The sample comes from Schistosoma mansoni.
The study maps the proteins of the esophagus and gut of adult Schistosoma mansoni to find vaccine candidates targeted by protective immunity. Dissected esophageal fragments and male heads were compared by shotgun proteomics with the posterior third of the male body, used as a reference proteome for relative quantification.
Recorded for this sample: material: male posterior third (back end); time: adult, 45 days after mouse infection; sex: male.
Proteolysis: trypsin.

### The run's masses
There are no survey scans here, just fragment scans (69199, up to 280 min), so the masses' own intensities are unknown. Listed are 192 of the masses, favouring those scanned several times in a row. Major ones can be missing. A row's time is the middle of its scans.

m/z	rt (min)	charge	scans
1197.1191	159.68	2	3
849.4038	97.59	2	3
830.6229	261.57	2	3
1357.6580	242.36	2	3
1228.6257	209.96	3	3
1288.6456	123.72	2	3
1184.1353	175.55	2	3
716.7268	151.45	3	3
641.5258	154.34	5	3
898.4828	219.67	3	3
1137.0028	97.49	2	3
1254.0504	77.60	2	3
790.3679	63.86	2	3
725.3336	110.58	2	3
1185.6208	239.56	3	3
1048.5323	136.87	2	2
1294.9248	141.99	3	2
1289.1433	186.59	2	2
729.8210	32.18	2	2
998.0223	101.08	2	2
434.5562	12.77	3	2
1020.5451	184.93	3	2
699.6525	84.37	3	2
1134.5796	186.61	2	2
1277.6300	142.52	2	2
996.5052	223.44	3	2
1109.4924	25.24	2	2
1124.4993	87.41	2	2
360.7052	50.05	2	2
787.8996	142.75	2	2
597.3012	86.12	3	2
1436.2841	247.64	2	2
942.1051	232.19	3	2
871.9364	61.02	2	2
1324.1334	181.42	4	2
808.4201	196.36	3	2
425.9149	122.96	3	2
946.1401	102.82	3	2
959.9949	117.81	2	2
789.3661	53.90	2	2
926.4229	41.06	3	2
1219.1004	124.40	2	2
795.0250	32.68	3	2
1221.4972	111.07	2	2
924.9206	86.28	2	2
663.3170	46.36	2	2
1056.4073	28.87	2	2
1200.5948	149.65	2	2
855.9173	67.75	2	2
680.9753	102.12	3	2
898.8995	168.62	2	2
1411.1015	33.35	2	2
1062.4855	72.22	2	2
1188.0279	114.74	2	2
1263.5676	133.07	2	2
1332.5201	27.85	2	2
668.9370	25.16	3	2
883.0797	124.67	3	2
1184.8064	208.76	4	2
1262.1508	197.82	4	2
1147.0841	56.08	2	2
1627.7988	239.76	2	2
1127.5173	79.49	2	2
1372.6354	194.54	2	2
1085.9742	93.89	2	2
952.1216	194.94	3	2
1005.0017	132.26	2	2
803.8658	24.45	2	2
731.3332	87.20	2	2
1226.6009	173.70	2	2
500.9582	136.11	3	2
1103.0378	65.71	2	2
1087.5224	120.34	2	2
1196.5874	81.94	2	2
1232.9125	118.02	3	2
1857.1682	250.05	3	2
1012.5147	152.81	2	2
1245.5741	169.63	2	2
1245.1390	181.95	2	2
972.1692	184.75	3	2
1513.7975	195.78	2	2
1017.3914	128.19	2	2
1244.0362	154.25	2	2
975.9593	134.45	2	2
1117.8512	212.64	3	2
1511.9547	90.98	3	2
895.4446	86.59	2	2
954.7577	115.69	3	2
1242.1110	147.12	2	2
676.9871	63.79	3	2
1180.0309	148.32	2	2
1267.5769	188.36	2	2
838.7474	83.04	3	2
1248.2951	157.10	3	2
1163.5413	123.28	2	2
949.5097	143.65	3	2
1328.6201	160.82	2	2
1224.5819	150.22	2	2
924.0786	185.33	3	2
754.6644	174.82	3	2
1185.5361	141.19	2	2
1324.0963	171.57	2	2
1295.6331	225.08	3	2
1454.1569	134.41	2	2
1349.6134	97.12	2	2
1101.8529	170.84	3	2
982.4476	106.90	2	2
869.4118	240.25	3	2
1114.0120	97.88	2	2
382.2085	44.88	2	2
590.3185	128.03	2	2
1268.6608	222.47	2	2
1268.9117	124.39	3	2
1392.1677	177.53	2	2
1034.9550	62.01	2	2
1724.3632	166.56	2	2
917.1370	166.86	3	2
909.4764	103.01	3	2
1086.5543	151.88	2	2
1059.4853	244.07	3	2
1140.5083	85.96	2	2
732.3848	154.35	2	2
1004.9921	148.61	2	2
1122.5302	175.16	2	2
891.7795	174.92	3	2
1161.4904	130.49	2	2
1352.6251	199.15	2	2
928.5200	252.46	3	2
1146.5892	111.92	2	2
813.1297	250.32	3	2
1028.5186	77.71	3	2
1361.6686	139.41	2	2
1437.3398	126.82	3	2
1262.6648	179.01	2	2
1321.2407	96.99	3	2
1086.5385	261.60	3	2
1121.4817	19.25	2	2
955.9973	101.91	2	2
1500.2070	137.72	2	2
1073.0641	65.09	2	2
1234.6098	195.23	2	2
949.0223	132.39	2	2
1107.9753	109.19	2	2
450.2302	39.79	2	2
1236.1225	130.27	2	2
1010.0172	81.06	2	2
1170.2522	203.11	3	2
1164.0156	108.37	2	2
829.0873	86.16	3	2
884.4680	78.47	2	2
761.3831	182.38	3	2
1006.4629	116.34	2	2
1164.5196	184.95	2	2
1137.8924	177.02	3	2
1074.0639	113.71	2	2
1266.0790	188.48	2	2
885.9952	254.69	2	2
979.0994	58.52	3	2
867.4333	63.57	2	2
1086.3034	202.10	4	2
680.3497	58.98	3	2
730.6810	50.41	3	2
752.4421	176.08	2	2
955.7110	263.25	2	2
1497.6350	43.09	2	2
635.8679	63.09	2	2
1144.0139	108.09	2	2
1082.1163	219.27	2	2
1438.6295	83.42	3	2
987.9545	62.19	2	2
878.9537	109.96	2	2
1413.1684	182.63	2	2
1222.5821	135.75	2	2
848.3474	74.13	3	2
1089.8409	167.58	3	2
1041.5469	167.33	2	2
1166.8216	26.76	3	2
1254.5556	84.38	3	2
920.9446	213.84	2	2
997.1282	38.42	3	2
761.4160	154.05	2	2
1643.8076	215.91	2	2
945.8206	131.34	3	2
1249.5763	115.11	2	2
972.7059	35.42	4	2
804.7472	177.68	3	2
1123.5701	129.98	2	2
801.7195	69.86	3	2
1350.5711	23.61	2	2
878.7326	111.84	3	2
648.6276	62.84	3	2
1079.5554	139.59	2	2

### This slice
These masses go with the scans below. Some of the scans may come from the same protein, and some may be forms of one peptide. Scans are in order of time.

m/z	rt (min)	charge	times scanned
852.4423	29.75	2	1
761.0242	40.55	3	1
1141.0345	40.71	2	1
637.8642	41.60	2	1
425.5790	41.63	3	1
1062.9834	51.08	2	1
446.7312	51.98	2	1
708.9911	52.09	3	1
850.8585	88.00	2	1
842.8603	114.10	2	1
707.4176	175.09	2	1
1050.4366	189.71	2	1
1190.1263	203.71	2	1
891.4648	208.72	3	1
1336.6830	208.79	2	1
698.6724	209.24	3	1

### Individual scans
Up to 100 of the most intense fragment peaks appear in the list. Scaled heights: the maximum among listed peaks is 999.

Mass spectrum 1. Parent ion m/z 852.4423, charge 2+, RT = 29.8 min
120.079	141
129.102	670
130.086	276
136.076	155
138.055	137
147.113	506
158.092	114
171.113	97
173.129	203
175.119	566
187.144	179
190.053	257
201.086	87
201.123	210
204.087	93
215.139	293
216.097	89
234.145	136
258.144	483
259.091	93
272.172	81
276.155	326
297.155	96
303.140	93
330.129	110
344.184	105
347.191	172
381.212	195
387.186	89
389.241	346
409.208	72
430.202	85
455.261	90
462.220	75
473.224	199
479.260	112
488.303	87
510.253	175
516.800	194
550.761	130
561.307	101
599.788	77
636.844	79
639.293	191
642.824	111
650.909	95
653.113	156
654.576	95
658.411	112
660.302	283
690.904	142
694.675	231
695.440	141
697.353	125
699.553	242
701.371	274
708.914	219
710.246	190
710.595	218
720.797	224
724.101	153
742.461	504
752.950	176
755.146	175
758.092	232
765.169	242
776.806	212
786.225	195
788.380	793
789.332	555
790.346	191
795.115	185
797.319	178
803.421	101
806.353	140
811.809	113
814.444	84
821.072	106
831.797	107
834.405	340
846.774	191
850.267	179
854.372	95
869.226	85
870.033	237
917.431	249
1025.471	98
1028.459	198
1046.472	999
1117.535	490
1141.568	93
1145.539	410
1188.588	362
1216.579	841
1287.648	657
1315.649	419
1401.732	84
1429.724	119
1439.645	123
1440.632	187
Likeliest peptide: RSGETEEKEVAVIEK (99%)
Protein: cAMP-dependent protein kinase type II regulatory subunit (G4LV34)
Annotated peaks:
  147.113 y1
  276.155 y2
  389.241 y3
  488.303 y4
  658.411 y6
  430.202 b4
  660.302 b6
  789.332 b7
  917.431 b8
  1046.472 b9
  1145.539 b10
  1216.579 b11
  1315.649 b12
  129.102 y1-H2O
  130.086 y1-NH3
  258.144 y2-H2O
  1028.459 b9-H2O
  599.788 b11-H2O^2+
  1188.588 a11
  1287.648 a12
  387.186 internal EEK

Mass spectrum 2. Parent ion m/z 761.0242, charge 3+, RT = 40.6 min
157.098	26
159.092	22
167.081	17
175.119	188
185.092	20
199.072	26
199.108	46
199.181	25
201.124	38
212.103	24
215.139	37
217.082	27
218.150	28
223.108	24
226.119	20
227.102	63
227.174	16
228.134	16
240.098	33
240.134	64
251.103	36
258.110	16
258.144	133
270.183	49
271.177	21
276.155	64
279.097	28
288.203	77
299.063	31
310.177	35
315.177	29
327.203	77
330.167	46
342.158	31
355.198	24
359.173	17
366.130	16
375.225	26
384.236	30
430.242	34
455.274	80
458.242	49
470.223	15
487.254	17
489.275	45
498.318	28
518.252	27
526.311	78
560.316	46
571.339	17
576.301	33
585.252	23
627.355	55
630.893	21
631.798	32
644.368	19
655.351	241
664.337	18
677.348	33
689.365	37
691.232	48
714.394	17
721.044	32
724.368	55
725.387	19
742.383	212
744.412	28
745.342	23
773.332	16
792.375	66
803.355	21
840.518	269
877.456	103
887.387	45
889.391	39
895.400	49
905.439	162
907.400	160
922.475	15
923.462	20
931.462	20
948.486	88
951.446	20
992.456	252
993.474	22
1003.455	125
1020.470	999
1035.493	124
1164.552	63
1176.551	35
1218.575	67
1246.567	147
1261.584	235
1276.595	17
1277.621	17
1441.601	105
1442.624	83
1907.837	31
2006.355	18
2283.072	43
Likeliest peptide: RAGVAAESYDPEKDDTSNVEK (99%)
Protein: cAMP-dependent protein kinase type II regulatory subunit (G4LV34)
Annotated peaks:
  276.155 y2
  375.225 y3
  489.275 y4
  576.301 y5
  677.348 y6
  792.375 y7
  907.400 y8
  1035.493 y9
  518.252 y9^2+
  1164.552 y10
  1261.584 y11
  384.236 b4
  455.274 b5
  526.311 b6
  655.351 b7
  742.383 b8
  905.439 b9
  1020.470 b10
  1246.567 b12
  745.342 b14^2+
  1003.455 b19^2+
  258.144 y2-H2O
  330.167 y6-H2O^2+
  889.391 y8-H2O
  724.368 b8-H2O
  498.318 a6
  627.355 a7
  714.394 a8
  877.456 a9
  1218.575 a12
  157.098 internal GV
  199.072 internal ES-H2O
  199.108 internal PE-CO
  217.082 internal ES
  223.108 internal SY-CO
  227.102 internal PE
  228.134 internal AGV
  251.103 internal SY
  279.097 internal YD
  355.198 internal PEK
  366.130 internal SYD
  470.223 internal DPEK
  585.252 internal PEKDD

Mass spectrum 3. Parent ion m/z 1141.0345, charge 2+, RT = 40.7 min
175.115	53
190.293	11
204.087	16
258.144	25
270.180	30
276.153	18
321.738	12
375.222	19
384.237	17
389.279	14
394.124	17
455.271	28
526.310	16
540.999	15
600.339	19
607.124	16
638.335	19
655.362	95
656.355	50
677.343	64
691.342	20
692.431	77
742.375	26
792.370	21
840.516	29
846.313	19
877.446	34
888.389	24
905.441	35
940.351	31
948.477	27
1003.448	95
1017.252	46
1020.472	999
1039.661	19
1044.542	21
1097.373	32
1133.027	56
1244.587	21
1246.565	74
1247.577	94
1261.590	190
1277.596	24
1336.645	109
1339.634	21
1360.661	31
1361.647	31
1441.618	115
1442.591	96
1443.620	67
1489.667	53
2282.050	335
The same neutral mass as scan 2, at another charge and at about the same time. Shared peaks include that scan's b10, b12, b19^2+, y2, y3, y6, y7 and y11.
Likeliest peptide: RAGVAAESYDPEKDDTSNVEK (99%)
Protein: cAMP-dependent protein kinase type II regulatory subunit (G4LV34)
Annotated peaks:
  276.153 y2
  375.222 y3
  677.343 y6
  792.370 y7
  1261.590 y11
  384.237 b4
  455.271 b5
  526.310 b6
  655.362 b7
  742.375 b8
  905.441 b9
  1020.472 b10
  1246.565 b12
  1489.667 b14
  1003.448 b19^2+
  258.144 y2-H2O
  1244.587 y11-NH3
  638.335 b7-NH3
  888.389 b17-NH3^2+
  877.446 a9
  1247.577 b12 isotope

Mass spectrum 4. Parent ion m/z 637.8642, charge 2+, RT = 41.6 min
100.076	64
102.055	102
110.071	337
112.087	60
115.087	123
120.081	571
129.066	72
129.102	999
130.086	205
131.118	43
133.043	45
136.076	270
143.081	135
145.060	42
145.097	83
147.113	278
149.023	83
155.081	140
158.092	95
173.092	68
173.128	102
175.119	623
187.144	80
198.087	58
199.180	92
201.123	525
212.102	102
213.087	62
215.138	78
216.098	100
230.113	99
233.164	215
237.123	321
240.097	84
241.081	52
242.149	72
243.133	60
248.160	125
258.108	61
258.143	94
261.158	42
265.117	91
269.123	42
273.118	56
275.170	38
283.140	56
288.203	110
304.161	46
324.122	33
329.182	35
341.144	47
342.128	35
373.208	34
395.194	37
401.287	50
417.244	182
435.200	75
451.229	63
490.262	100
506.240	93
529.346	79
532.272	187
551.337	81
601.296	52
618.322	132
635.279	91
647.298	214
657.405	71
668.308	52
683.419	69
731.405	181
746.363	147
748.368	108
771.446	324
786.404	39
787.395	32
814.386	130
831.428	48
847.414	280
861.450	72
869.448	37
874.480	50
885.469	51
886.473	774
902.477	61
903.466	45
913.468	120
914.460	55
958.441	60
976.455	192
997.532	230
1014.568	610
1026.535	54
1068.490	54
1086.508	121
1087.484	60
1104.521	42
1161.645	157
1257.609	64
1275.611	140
Likeliest peptide: IFKDNQQIIR (99%)
Protein: cAMP-dependent protein kinase type II regulatory subunit (G4LV34)
Annotated peaks:
  175.119 y1
  288.203 y2
  401.287 y3
  529.346 y4
  657.405 y5
  771.446 y6
  886.473 y7
  1014.568 y8
  1161.645 y9
  261.158 b2
  618.322 b5
  158.092 y1-NH3
  869.448 y7-NH3
  997.532 y8-NH3
  601.296 b5-NH3
  233.164 a2
  112.087 R-NH3 immonium
  120.081 F immonium
Probably mixed in: ATQETVDDLER (2+, m/z 638.80): b2 173.092, y2 304.161, y3 417.244, y4 532.272, y5 647.298, y6 746.363, y7 847.414, y8 976.455, y9 1104.521

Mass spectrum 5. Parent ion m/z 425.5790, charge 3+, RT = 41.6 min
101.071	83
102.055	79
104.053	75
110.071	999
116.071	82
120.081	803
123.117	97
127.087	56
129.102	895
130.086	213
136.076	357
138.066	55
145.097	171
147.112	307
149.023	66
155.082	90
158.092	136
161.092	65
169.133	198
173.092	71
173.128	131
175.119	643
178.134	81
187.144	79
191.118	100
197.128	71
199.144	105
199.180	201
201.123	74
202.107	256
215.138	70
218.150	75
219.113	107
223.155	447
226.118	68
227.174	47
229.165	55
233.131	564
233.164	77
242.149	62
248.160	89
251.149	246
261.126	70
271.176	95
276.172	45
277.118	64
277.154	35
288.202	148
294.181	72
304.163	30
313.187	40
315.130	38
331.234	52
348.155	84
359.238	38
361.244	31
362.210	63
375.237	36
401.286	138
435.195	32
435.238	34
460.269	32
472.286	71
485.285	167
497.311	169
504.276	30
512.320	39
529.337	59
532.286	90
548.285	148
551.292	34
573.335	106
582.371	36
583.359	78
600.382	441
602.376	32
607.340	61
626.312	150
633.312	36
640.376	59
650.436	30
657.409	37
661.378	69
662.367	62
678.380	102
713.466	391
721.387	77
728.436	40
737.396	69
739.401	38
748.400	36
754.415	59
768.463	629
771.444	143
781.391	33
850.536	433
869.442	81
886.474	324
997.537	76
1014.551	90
Same neutral mass as scan 4, at another charge and at about the same time. Recurring here: scan 4's y1, y2, y3, y4, y5, y6, y7 and y8.
Likeliest peptide: IFKDNQQIIR (99%)
Protein: cAMP-dependent protein kinase type II regulatory subunit (G4LV34)
Annotated peaks:
  175.119 y1
  288.202 y2
  401.286 y3
  529.337 y4
  657.409 y5
  771.444 y6
  886.474 y7
  1014.551 y8
  504.276 b4
  158.092 y1-NH3
  271.176 y2-NH3
  512.320 y4-NH3
  640.376 y5-NH3
  754.415 y6-NH3
  869.442 y7-NH3
  997.537 y8-NH3
  233.164 a2
  101.071 Q immonium
  120.081 F immonium

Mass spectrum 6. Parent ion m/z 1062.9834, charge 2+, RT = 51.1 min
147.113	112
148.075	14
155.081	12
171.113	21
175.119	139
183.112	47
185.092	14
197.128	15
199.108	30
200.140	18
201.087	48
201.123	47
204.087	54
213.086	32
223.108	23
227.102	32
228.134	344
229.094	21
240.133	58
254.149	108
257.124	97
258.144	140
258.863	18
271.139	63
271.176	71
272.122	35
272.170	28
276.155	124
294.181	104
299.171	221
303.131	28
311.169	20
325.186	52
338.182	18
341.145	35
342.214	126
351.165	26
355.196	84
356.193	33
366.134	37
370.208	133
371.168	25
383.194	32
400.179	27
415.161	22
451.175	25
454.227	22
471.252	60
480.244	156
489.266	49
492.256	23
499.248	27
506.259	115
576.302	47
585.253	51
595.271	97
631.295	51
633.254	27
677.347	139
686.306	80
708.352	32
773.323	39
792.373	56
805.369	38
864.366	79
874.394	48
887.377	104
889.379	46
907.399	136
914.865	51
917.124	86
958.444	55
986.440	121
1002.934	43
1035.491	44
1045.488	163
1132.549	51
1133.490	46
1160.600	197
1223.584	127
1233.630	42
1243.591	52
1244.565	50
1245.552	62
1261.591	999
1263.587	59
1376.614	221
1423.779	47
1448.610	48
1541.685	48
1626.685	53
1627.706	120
Compared with scan 2, this peptide measures about 156.10 Da lighter. The peaks in common include that scan's y2, y4, y5, y6, y7, y8, y9 and y11. Shifted by that mass: that scan's b4 to 228.134 (b3 here), b5 to 299.171 (b4 here), b6 to 370.208 (b5 here), b7 to 499.248 (b6 here), b10 to 864.366 (b9 here).
Likeliest peptide: AGVAAESYDPEKDDTSNVEK (99%)
Protein: cAMP-dependent protein kinase type II regulatory subunit (G4LV34)
Annotated peaks:
  147.113 y1
  276.155 y2
  489.266 y4
  576.302 y5
  677.347 y6
  792.373 y7
  907.399 y8
  1035.491 y9
  1261.591 y11
  631.295 y11^2+
  1376.614 y12
  228.134 b3
  299.171 b4
  370.208 b5
  499.248 b6
  864.366 b9
  1448.610 b14
  258.144 y2-H2O
  471.252 y4-H2O
  889.379 y8-H2O
  1243.591 y11-H2O
  1244.565 y11-NH3
  200.140 a3
  271.176 a4
  342.214 a5
  171.113 internal VA
  185.092 internal DP-CO
  199.108 internal PE-CO
  201.087 internal AE
  213.086 internal DP
  227.102 internal PE
  272.122 internal AAE
  303.131 internal TSN
  355.196 internal PEK
  585.253 internal PEKDD

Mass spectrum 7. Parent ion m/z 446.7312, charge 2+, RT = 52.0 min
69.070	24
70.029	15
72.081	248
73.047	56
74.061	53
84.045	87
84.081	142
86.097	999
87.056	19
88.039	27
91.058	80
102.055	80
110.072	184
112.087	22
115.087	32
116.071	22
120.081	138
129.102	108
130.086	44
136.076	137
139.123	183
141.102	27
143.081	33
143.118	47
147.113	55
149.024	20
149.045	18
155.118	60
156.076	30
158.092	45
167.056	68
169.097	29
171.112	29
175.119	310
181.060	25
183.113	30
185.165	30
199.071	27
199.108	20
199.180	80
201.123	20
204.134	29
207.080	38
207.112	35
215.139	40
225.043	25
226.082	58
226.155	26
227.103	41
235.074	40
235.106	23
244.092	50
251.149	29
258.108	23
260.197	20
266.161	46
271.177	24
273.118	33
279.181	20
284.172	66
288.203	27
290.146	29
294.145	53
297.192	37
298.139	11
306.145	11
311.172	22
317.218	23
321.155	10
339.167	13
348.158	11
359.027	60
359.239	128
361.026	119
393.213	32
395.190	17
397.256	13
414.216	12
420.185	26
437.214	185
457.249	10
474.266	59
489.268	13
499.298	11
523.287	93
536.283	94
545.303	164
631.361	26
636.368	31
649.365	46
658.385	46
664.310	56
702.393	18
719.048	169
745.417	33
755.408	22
Likeliest peptide: M(ox)SIADALR (99%)
Protein: cAMP-dependent protein kinase type II regulatory subunit (G4LV34)
Annotated peaks:
  175.119 y1
  288.203 y2
  359.239 y3
  474.266 y4
  545.303 y5
  658.385 y6
  745.417 y7
  235.074 b2
  348.158 b3
  158.092 y1-NH3
  271.177 y2-NH3
  207.080 a2
  258.108 internal ADA
  86.097 L/I immonium
  88.039 D immonium
  112.087 R-NH3 immonium

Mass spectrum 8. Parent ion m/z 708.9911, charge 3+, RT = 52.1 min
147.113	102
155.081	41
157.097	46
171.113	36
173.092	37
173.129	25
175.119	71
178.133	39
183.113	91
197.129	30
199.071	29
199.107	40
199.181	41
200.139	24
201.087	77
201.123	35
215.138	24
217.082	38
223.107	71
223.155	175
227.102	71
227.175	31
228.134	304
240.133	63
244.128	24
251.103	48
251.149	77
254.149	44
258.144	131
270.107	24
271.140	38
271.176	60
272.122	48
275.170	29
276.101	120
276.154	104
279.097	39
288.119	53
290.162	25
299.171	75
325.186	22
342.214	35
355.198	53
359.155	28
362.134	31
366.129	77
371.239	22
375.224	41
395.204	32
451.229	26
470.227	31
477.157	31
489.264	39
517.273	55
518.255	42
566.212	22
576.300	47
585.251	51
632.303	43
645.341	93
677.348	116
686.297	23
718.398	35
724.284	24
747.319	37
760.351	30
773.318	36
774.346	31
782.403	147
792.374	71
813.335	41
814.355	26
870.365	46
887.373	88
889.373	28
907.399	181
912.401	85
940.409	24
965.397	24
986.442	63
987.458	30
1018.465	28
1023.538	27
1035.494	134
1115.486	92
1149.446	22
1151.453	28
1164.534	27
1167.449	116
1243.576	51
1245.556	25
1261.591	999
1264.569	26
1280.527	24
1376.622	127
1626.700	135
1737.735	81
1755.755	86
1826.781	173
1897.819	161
The same neutral mass as scan 6, at another charge. Shared peaks include scan 6's y4, y5, y6, y7, y8, y9, y11 and y12.
Likeliest peptide: AGVAAESYDPEKDDTSNVEK (99%)
Protein: cAMP-dependent protein kinase type II regulatory subunit (G4LV34)
Annotated peaks:
  147.113 y1
  276.154 y2
  375.224 y3
  489.264 y4
  576.300 y5
  677.348 y6
  792.374 y7
  907.399 y8
  1035.494 y9
  518.255 y9^2+
  1164.534 y10
  1261.591 y11
  1376.622 y12
  1626.700 y14
  1755.755 y15
  1826.781 y16
  1897.819 y17
  228.134 b3
  299.171 b4
  258.144 y2-H2O
  1018.465 y9-NH3
  1243.576 y11-H2O
  1737.735 y15-H2O
  940.409 y17-H2O^2+
  200.139 a3
  271.176 a4
  157.097 internal GV
  171.113 internal VA
  173.092 internal AE-CO
  199.071 internal ES-H2O
  199.107 internal PE-CO
  201.087 internal AE
  217.082 internal ES
  223.107 internal SY-CO
  227.102 internal PE
  244.128 internal KD
  251.103 internal SY
  270.107 internal AES-H2O
  272.122 internal AAE
  279.097 internal YD
  288.119 internal AES
  355.198 internal PEK
  359.155 internal KDD
  366.129 internal SYD
  470.227 internal DPEK
  585.251 internal PEKDD
  686.297 internal PEKDDT

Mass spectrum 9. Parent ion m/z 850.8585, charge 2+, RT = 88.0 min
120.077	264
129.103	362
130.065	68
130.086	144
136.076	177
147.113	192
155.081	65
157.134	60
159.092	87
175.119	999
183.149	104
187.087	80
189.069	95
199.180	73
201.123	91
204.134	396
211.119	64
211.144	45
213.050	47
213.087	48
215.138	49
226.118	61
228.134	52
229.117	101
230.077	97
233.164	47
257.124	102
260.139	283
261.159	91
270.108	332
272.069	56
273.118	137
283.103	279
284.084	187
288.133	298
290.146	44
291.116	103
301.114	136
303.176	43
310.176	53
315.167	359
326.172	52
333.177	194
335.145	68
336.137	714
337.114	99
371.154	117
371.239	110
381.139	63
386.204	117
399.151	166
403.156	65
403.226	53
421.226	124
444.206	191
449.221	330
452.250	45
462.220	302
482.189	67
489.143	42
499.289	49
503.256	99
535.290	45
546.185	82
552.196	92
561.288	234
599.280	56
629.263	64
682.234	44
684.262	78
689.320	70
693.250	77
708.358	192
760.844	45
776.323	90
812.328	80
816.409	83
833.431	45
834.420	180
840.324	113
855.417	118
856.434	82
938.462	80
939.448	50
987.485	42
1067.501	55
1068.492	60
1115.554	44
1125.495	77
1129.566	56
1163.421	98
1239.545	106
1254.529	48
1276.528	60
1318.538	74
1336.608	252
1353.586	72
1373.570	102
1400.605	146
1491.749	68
Likeliest peptide: QGDPGDEM(ox)FFVEEGK (99%)
Protein: cAMP-dependent protein kinase type II regulatory subunit (G4LV34)
Annotated peaks:
  147.113 y1
  204.134 y2
  333.177 y3
  462.220 y4
  561.288 y5
  708.358 y6
  855.417 y7
  1400.605 y12
  301.114 b3
  129.103 y1-H2O
  130.086 y1-NH3
  315.167 y3-H2O
  444.206 y4-H2O
  938.462 y8-CH4SO
  1067.501 y9-CH4SO
  1239.545 y11-CH4SO
  1336.608 y12-CH4SO
  283.103 b3-H2O
  284.084 b3-NH3
  381.139 b4-NH3
  682.234 b7-NH3
  273.118 a3
  270.108 internal GDP
  399.151 internal PGDE
  546.185 internal PGDEM(ox)
  693.250 internal PGDEM(ox)F

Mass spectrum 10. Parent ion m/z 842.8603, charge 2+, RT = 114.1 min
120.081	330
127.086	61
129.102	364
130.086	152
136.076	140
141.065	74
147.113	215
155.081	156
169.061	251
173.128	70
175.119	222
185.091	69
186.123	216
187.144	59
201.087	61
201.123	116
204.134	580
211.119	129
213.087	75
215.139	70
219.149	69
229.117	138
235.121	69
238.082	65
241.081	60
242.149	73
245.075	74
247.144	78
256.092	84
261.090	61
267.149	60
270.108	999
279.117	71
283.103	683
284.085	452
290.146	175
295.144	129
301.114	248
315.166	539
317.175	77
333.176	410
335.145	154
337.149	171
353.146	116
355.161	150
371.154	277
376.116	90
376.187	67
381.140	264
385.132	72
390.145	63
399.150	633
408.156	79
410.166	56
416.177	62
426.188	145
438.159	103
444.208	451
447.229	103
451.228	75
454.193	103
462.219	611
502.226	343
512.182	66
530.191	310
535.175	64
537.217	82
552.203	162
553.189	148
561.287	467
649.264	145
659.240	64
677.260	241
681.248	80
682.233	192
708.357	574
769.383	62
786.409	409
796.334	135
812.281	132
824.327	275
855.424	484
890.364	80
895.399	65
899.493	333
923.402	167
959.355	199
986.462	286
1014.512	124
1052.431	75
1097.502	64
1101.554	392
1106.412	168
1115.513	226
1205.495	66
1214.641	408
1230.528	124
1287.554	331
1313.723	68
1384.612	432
Against scan 9, this peptide measures about 16.00 Da lighter. Shared peaks include that scan's b3, y1, y2, y3, y4, y5, y6 and y7. Moved by the same mass: scan 9's y12 to 1384.612.
Likeliest peptide: QGDPGDEMFFVEEGK (99%)
Protein: cAMP-dependent protein kinase type II regulatory subunit (G4LV34)
Annotated peaks:
  147.113 y1
  204.134 y2
  333.176 y3
  462.219 y4
  561.287 y5
  708.357 y6
  855.424 y7
  986.462 y8
  1115.513 y9
  1230.528 y10
  1287.554 y11
  1384.612 y12
  301.114 b3
  129.102 y1-H2O
  130.086 y1-NH3
  186.123 y2-H2O
  315.166 y3-H2O
  444.208 y4-H2O
  1097.502 y9-H2O
  169.061 b2-NH3
  283.103 b3-H2O
  284.085 b3-NH3
  381.140 b4-NH3
  438.159 b5-NH3
  552.203 b6-H2O
  553.189 b6-NH3
  681.248 b7-H2O
  682.233 b7-NH3
  812.281 b8-H2O
  959.355 b9-H2O
  1205.495 b11-H2O
  127.086 internal PG-CO
  155.081 internal PG
  185.091 internal DP-CO
  201.123 internal VE-CO
  213.087 internal DP
  219.149 internal FV-CO
  229.117 internal VE
  245.075 internal DE
  247.144 internal FV
  261.090 internal EM
  267.149 internal FF-CO
  270.108 internal GDP
  279.117 internal MF
  295.144 internal FF
  376.116 internal DEM
  376.187 internal FVE
  385.132 internal DPGD
  390.145 internal EMF-H2O
  399.150 internal PGDE
  408.156 internal EMF
  530.191 internal PGDEM
  677.260 internal PGDEMF
  120.081 F immonium

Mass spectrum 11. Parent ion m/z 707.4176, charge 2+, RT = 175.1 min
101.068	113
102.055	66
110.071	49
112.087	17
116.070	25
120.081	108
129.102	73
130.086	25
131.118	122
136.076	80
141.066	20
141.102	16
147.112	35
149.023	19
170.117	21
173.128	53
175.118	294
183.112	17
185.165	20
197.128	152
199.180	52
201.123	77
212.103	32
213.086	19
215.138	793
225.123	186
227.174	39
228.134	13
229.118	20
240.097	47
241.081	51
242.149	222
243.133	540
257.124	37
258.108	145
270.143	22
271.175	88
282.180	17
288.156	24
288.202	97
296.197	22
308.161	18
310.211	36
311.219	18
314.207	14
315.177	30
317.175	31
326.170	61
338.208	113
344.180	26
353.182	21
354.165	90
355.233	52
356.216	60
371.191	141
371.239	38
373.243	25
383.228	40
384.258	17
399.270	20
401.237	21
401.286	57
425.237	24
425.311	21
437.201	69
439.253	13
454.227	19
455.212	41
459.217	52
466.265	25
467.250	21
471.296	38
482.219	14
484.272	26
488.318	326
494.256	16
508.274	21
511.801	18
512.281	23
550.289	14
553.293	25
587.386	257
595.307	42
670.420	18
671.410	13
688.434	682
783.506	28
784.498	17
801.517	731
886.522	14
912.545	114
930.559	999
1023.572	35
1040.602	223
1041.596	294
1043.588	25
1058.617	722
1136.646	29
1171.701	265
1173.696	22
Likeliest peptide: ELLQELTVSILR (99%)
Protein: cAMP-dependent protein kinase type II regulatory subunit (G4LV34)
Annotated peaks:
  175.118 y1
  288.202 y2
  401.286 y3
  488.318 y4
  587.386 y5
  688.434 y6
  801.517 y7
  930.559 y8
  1058.617 y9
  1171.701 y10
  243.133 b2
  356.216 b3
  484.272 b4
  271.175 y2-NH3
  384.258 y3-NH3
  471.296 y4-NH3
  670.420 y6-H2O
  671.410 y6-NH3
  783.506 y7-H2O
  784.498 y7-NH3
  912.545 y8-H2O
  1040.602 y9-H2O
  1041.596 y9-NH3
  225.123 b2-H2O
  338.208 b3-H2O
  466.265 b4-H2O
  467.250 b4-NH3
  595.307 b5-H2O
  102.055 a1
  215.138 a2
  173.128 internal TV-CO
  183.112 internal TV-H2O
  199.180 internal LL-CO
  201.123 internal TV
  227.174 internal LL
  240.097 internal QE-H2O
  242.149 internal LQ
  258.108 internal QE
  270.143 internal TVS-H2O
  288.156 internal TVS
  296.197 internal LTV-H2O
  314.207 internal LTV
  326.170 internal ELT-H2O
  344.180 internal ELT
  353.182 internal LQE-H2O
  355.233 internal LLQ
  371.191 internal LQE
  401.237 internal LTVS
  112.087 R-NH3 immonium

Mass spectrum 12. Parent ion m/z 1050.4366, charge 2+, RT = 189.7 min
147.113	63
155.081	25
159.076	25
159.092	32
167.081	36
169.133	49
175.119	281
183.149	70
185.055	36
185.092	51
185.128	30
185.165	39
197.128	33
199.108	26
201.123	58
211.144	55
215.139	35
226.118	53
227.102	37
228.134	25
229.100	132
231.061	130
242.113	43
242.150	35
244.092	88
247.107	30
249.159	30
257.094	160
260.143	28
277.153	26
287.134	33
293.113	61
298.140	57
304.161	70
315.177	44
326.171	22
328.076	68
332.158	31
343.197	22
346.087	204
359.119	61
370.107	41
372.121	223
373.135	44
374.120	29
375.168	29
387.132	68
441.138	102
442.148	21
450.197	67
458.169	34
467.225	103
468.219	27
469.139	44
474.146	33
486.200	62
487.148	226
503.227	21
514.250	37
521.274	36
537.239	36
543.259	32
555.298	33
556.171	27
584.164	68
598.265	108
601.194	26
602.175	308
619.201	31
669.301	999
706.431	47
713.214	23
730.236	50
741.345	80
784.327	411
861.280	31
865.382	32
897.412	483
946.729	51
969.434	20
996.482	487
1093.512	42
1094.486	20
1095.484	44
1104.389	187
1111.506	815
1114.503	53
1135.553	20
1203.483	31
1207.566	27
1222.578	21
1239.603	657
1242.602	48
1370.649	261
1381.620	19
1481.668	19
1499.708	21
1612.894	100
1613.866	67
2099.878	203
Likeliest peptide: C(pyrocam)LDDDQMKDVIDAMYER (75%); something else (25%)
Protein: cAMP-dependent protein kinase type II regulatory subunit (G4LV34), if the peptide is right
Annotated peaks:
  175.119 y1
  304.161 y2
  467.225 y3
  598.265 y4
  669.301 y5
  784.327 y6
  897.412 y7
  996.482 y8
  1111.506 y9
  1239.603 y10
  1370.649 y11
  257.094 b2
  372.121 b3
  487.148 b4
  602.175 b5
  730.236 b6
  861.280 b7
  1104.389 b9
  287.134 y2-NH3
  450.197 y3-NH3
  1094.486 y9-NH3
  1222.578 y10-NH3
  1481.668 y12-NH3
  741.345 y12-NH3^2+
  469.139 b4-H2O
  584.164 b5-H2O
  713.214 b6-NH3
  229.100 a2
  2099.878 precursor
  231.061 internal DD
  244.092 internal DQ
  260.143 internal MK
  293.113 internal YE
  343.197 internal KDV
  346.087 internal DDD
  359.119 internal DDQ
  375.168 internal MKD
  474.146 internal DDDQ
  503.227 internal DQMK

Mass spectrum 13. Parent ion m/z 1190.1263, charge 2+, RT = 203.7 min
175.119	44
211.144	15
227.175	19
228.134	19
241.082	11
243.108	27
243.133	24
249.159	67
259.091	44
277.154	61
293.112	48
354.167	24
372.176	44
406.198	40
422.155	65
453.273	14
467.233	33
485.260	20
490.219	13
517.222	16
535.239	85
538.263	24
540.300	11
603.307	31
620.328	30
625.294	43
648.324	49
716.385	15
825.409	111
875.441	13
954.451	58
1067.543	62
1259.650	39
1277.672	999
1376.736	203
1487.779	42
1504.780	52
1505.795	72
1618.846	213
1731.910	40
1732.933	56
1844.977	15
Likeliest peptide: LYEELLNQVPILESLSAYER (99%)
Protein: cAMP-dependent protein kinase type II regulatory subunit (G4LV34)
Annotated peaks:
  175.119 y1
  467.233 y3
  538.263 y4
  625.294 y5
  825.409 y7
  954.451 y8
  1067.543 y9
  1277.672 y11
  1376.736 y12
  1504.780 y13
  1618.846 y14
  1731.910 y15
  1844.977 y16
  277.154 b2
  406.198 b3
  535.239 b4
  648.324 b5
  875.441 b7
  1259.650 y11-H2O
  1487.779 y13-NH3
  517.222 b4-H2O
  249.159 a2
  620.328 a5
  211.144 internal PI
  227.175 internal LL
  228.134 internal LN
  241.082 internal EE-H2O
  243.108 internal NQ
  243.133 internal EL
  259.091 internal EE
  293.112 internal YE
  354.167 internal EEL-H2O
  372.176 internal EEL
  422.155 internal YEE
  453.273 internal PILE
  485.260 internal EELL
  540.300 internal PILES
  1505.795 y13 isotope

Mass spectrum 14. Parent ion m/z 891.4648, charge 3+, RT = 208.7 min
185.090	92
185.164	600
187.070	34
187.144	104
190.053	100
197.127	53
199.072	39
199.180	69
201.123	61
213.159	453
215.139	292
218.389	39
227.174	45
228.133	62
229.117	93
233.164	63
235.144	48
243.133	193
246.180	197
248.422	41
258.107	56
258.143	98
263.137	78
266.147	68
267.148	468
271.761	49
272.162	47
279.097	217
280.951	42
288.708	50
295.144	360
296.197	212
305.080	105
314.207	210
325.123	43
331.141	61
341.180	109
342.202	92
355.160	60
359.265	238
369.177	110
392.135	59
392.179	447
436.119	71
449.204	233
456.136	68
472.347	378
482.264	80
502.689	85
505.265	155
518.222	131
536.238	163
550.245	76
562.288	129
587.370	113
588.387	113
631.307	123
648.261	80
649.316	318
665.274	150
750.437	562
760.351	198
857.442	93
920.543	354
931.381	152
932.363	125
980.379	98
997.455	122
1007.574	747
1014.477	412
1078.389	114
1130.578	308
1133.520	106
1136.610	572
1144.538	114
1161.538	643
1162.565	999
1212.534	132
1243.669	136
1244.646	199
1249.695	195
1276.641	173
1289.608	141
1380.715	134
Likeliest peptide: VITLGEDGDNFYVIESGIYDIIVK (99%)
Protein: cAMP-dependent protein kinase type II regulatory subunit (G4LV34)
Annotated peaks:
  246.180 y2
  359.265 y3
  472.347 y4
  587.370 y5
  750.437 y6
  920.543 y8
  1007.574 y9
  1136.610 y10
  1249.695 y11
  213.159 b2
  314.207 b3
  1014.477 b10
  1161.538 b11
  296.197 b3-H2O
  185.164 a2
  187.070 internal GE
  187.144 internal IT-CO
  197.127 internal IT-H2O
  199.180 internal II-CO
  201.123 internal DI-CO
  215.139 internal IT
  227.174 internal II
  229.117 internal DI
  235.144 internal YV-CO
  243.133 internal IE
  258.143 internal SGI
  263.137 internal YV
  272.162 internal TLG
  279.097 internal YD
  342.202 internal VIE
  392.179 internal IYD
  449.204 internal GIYD
  505.265 internal YVIE

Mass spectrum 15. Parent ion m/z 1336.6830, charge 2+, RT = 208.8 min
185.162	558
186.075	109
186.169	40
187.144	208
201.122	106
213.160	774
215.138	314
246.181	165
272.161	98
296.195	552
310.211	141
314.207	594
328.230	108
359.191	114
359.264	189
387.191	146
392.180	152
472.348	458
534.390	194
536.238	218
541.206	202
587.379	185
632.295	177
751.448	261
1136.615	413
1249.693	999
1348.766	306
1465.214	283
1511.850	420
The same neutral mass as scan 14, at another charge and at about the same time. The peaks in common include scan 14's b2, b3, y2, y3, y4, y5, y10 and y11.
Likeliest peptide: VITLGEDGDNFYVIESGIYDIIVK (90%)
Protein: cAMP-dependent protein kinase type II regulatory subunit (G4LV34)
Annotated peaks:
  246.181 y2
  359.264 y3
  472.348 y4
  587.379 y5
  1136.615 y10
  1249.693 y11
  1348.766 y12
  213.160 b2
  314.207 b3
  296.195 b3-H2O
  185.162 a2
  187.144 internal IT-CO
  215.138 internal IT
  272.161 internal TLG
  392.180 internal IYD

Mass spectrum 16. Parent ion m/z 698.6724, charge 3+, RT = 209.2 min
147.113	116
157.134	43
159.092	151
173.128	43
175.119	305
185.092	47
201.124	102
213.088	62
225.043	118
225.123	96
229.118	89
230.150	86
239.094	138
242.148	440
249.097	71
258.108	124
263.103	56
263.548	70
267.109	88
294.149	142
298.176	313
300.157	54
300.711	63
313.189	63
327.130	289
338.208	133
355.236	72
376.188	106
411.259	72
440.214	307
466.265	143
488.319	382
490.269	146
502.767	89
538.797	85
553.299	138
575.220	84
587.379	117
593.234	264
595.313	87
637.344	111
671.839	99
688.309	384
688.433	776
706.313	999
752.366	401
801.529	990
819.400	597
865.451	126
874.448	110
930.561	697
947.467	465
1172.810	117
Likeliest peptide: EHPDNLIQFAIDFLM(ox)M(ox)K (90%)
Protein: cAMP-dependent protein kinase type II regulatory subunit (G4LV34)
Annotated peaks:
  147.113 y1
  294.149 y2
  267.109 b2
  593.234 b5
  706.313 b6
  819.400 b7
  947.467 b8
  230.150 y2-CH4SO
  490.269 y4-CH4SO
  637.344 y5-CH4SO
  752.366 y6-CH4SO
  865.451 y7-CH4SO
  249.097 b2-H2O
  575.220 b5-H2O
  688.309 b6-H2O
  300.157 internal AID
  327.130 internal PDN
  355.236 internal LIQ
  376.188 internal IDF
  440.214 internal PDNL
  553.299 internal PDNLI

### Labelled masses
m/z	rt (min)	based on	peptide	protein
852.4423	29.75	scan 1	RSGETEEKEVAVIEK	cAMP-dependent protein kinase type II regulatory subunit (G4LV34)
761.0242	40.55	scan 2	RAGVAAESYDPEKDDTSNVEK	cAMP-dependent protein kinase type II regulatory subunit (G4LV34)
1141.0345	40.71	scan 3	RAGVAAESYDPEKDDTSNVEK	cAMP-dependent protein kinase type II regulatory subunit (G4LV34)
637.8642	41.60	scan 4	IFKDNQQIIR	cAMP-dependent protein kinase type II regulatory subunit (G4LV34)
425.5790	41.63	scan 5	IFKDNQQIIR	cAMP-dependent protein kinase type II regulatory subunit (G4LV34)
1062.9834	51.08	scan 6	AGVAAESYDPEKDDTSNVEK	cAMP-dependent protein kinase type II regulatory subunit (G4LV34)
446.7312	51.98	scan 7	M(ox)SIADALR	cAMP-dependent protein kinase type II regulatory subunit (G4LV34)
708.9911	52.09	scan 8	AGVAAESYDPEKDDTSNVEK	cAMP-dependent protein kinase type II regulatory subunit (G4LV34)
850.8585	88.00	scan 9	QGDPGDEM(ox)FFVEEGK	cAMP-dependent protein kinase type II regulatory subunit (G4LV34)
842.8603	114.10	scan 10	QGDPGDEMFFVEEGK	cAMP-dependent protein kinase type II regulatory subunit (G4LV34)
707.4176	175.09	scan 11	ELLQELTVSILR	cAMP-dependent protein kinase type II regulatory subunit (G4LV34)
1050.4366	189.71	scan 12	C(pyrocam)LDDDQMKDVIDAMYER (uncertain)	cAMP-dependent protein kinase type II regulatory subunit (G4LV34), if the peptide is right
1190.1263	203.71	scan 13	LYEELLNQVPILESLSAYER	cAMP-dependent protein kinase type II regulatory subunit (G4LV34)
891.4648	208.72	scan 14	VITLGEDGDNFYVIESGIYDIIVK	cAMP-dependent protein kinase type II regulatory subunit (G4LV34)
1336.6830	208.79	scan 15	VITLGEDGDNFYVIESGIYDIIVK	cAMP-dependent protein kinase type II regulatory subunit (G4LV34)
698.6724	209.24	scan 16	EHPDNLIQFAIDFLM(ox)M(ox)K	cAMP-dependent protein kinase type II regulatory subunit (G4LV34)

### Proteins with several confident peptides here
- Scans 1, 2, 3, 4, 5, 6, 7, 8, 9, 10, 11, 13, 14, 15 and 16: 10 peptides of cAMP-dependent protein kinase type II regulatory subunit (G4LV34). These scans cover residues 17-45, 77-97, 146-169, 231-258, 261-285 and 292-306 of its 378 residues. Scan 12 may belong here too.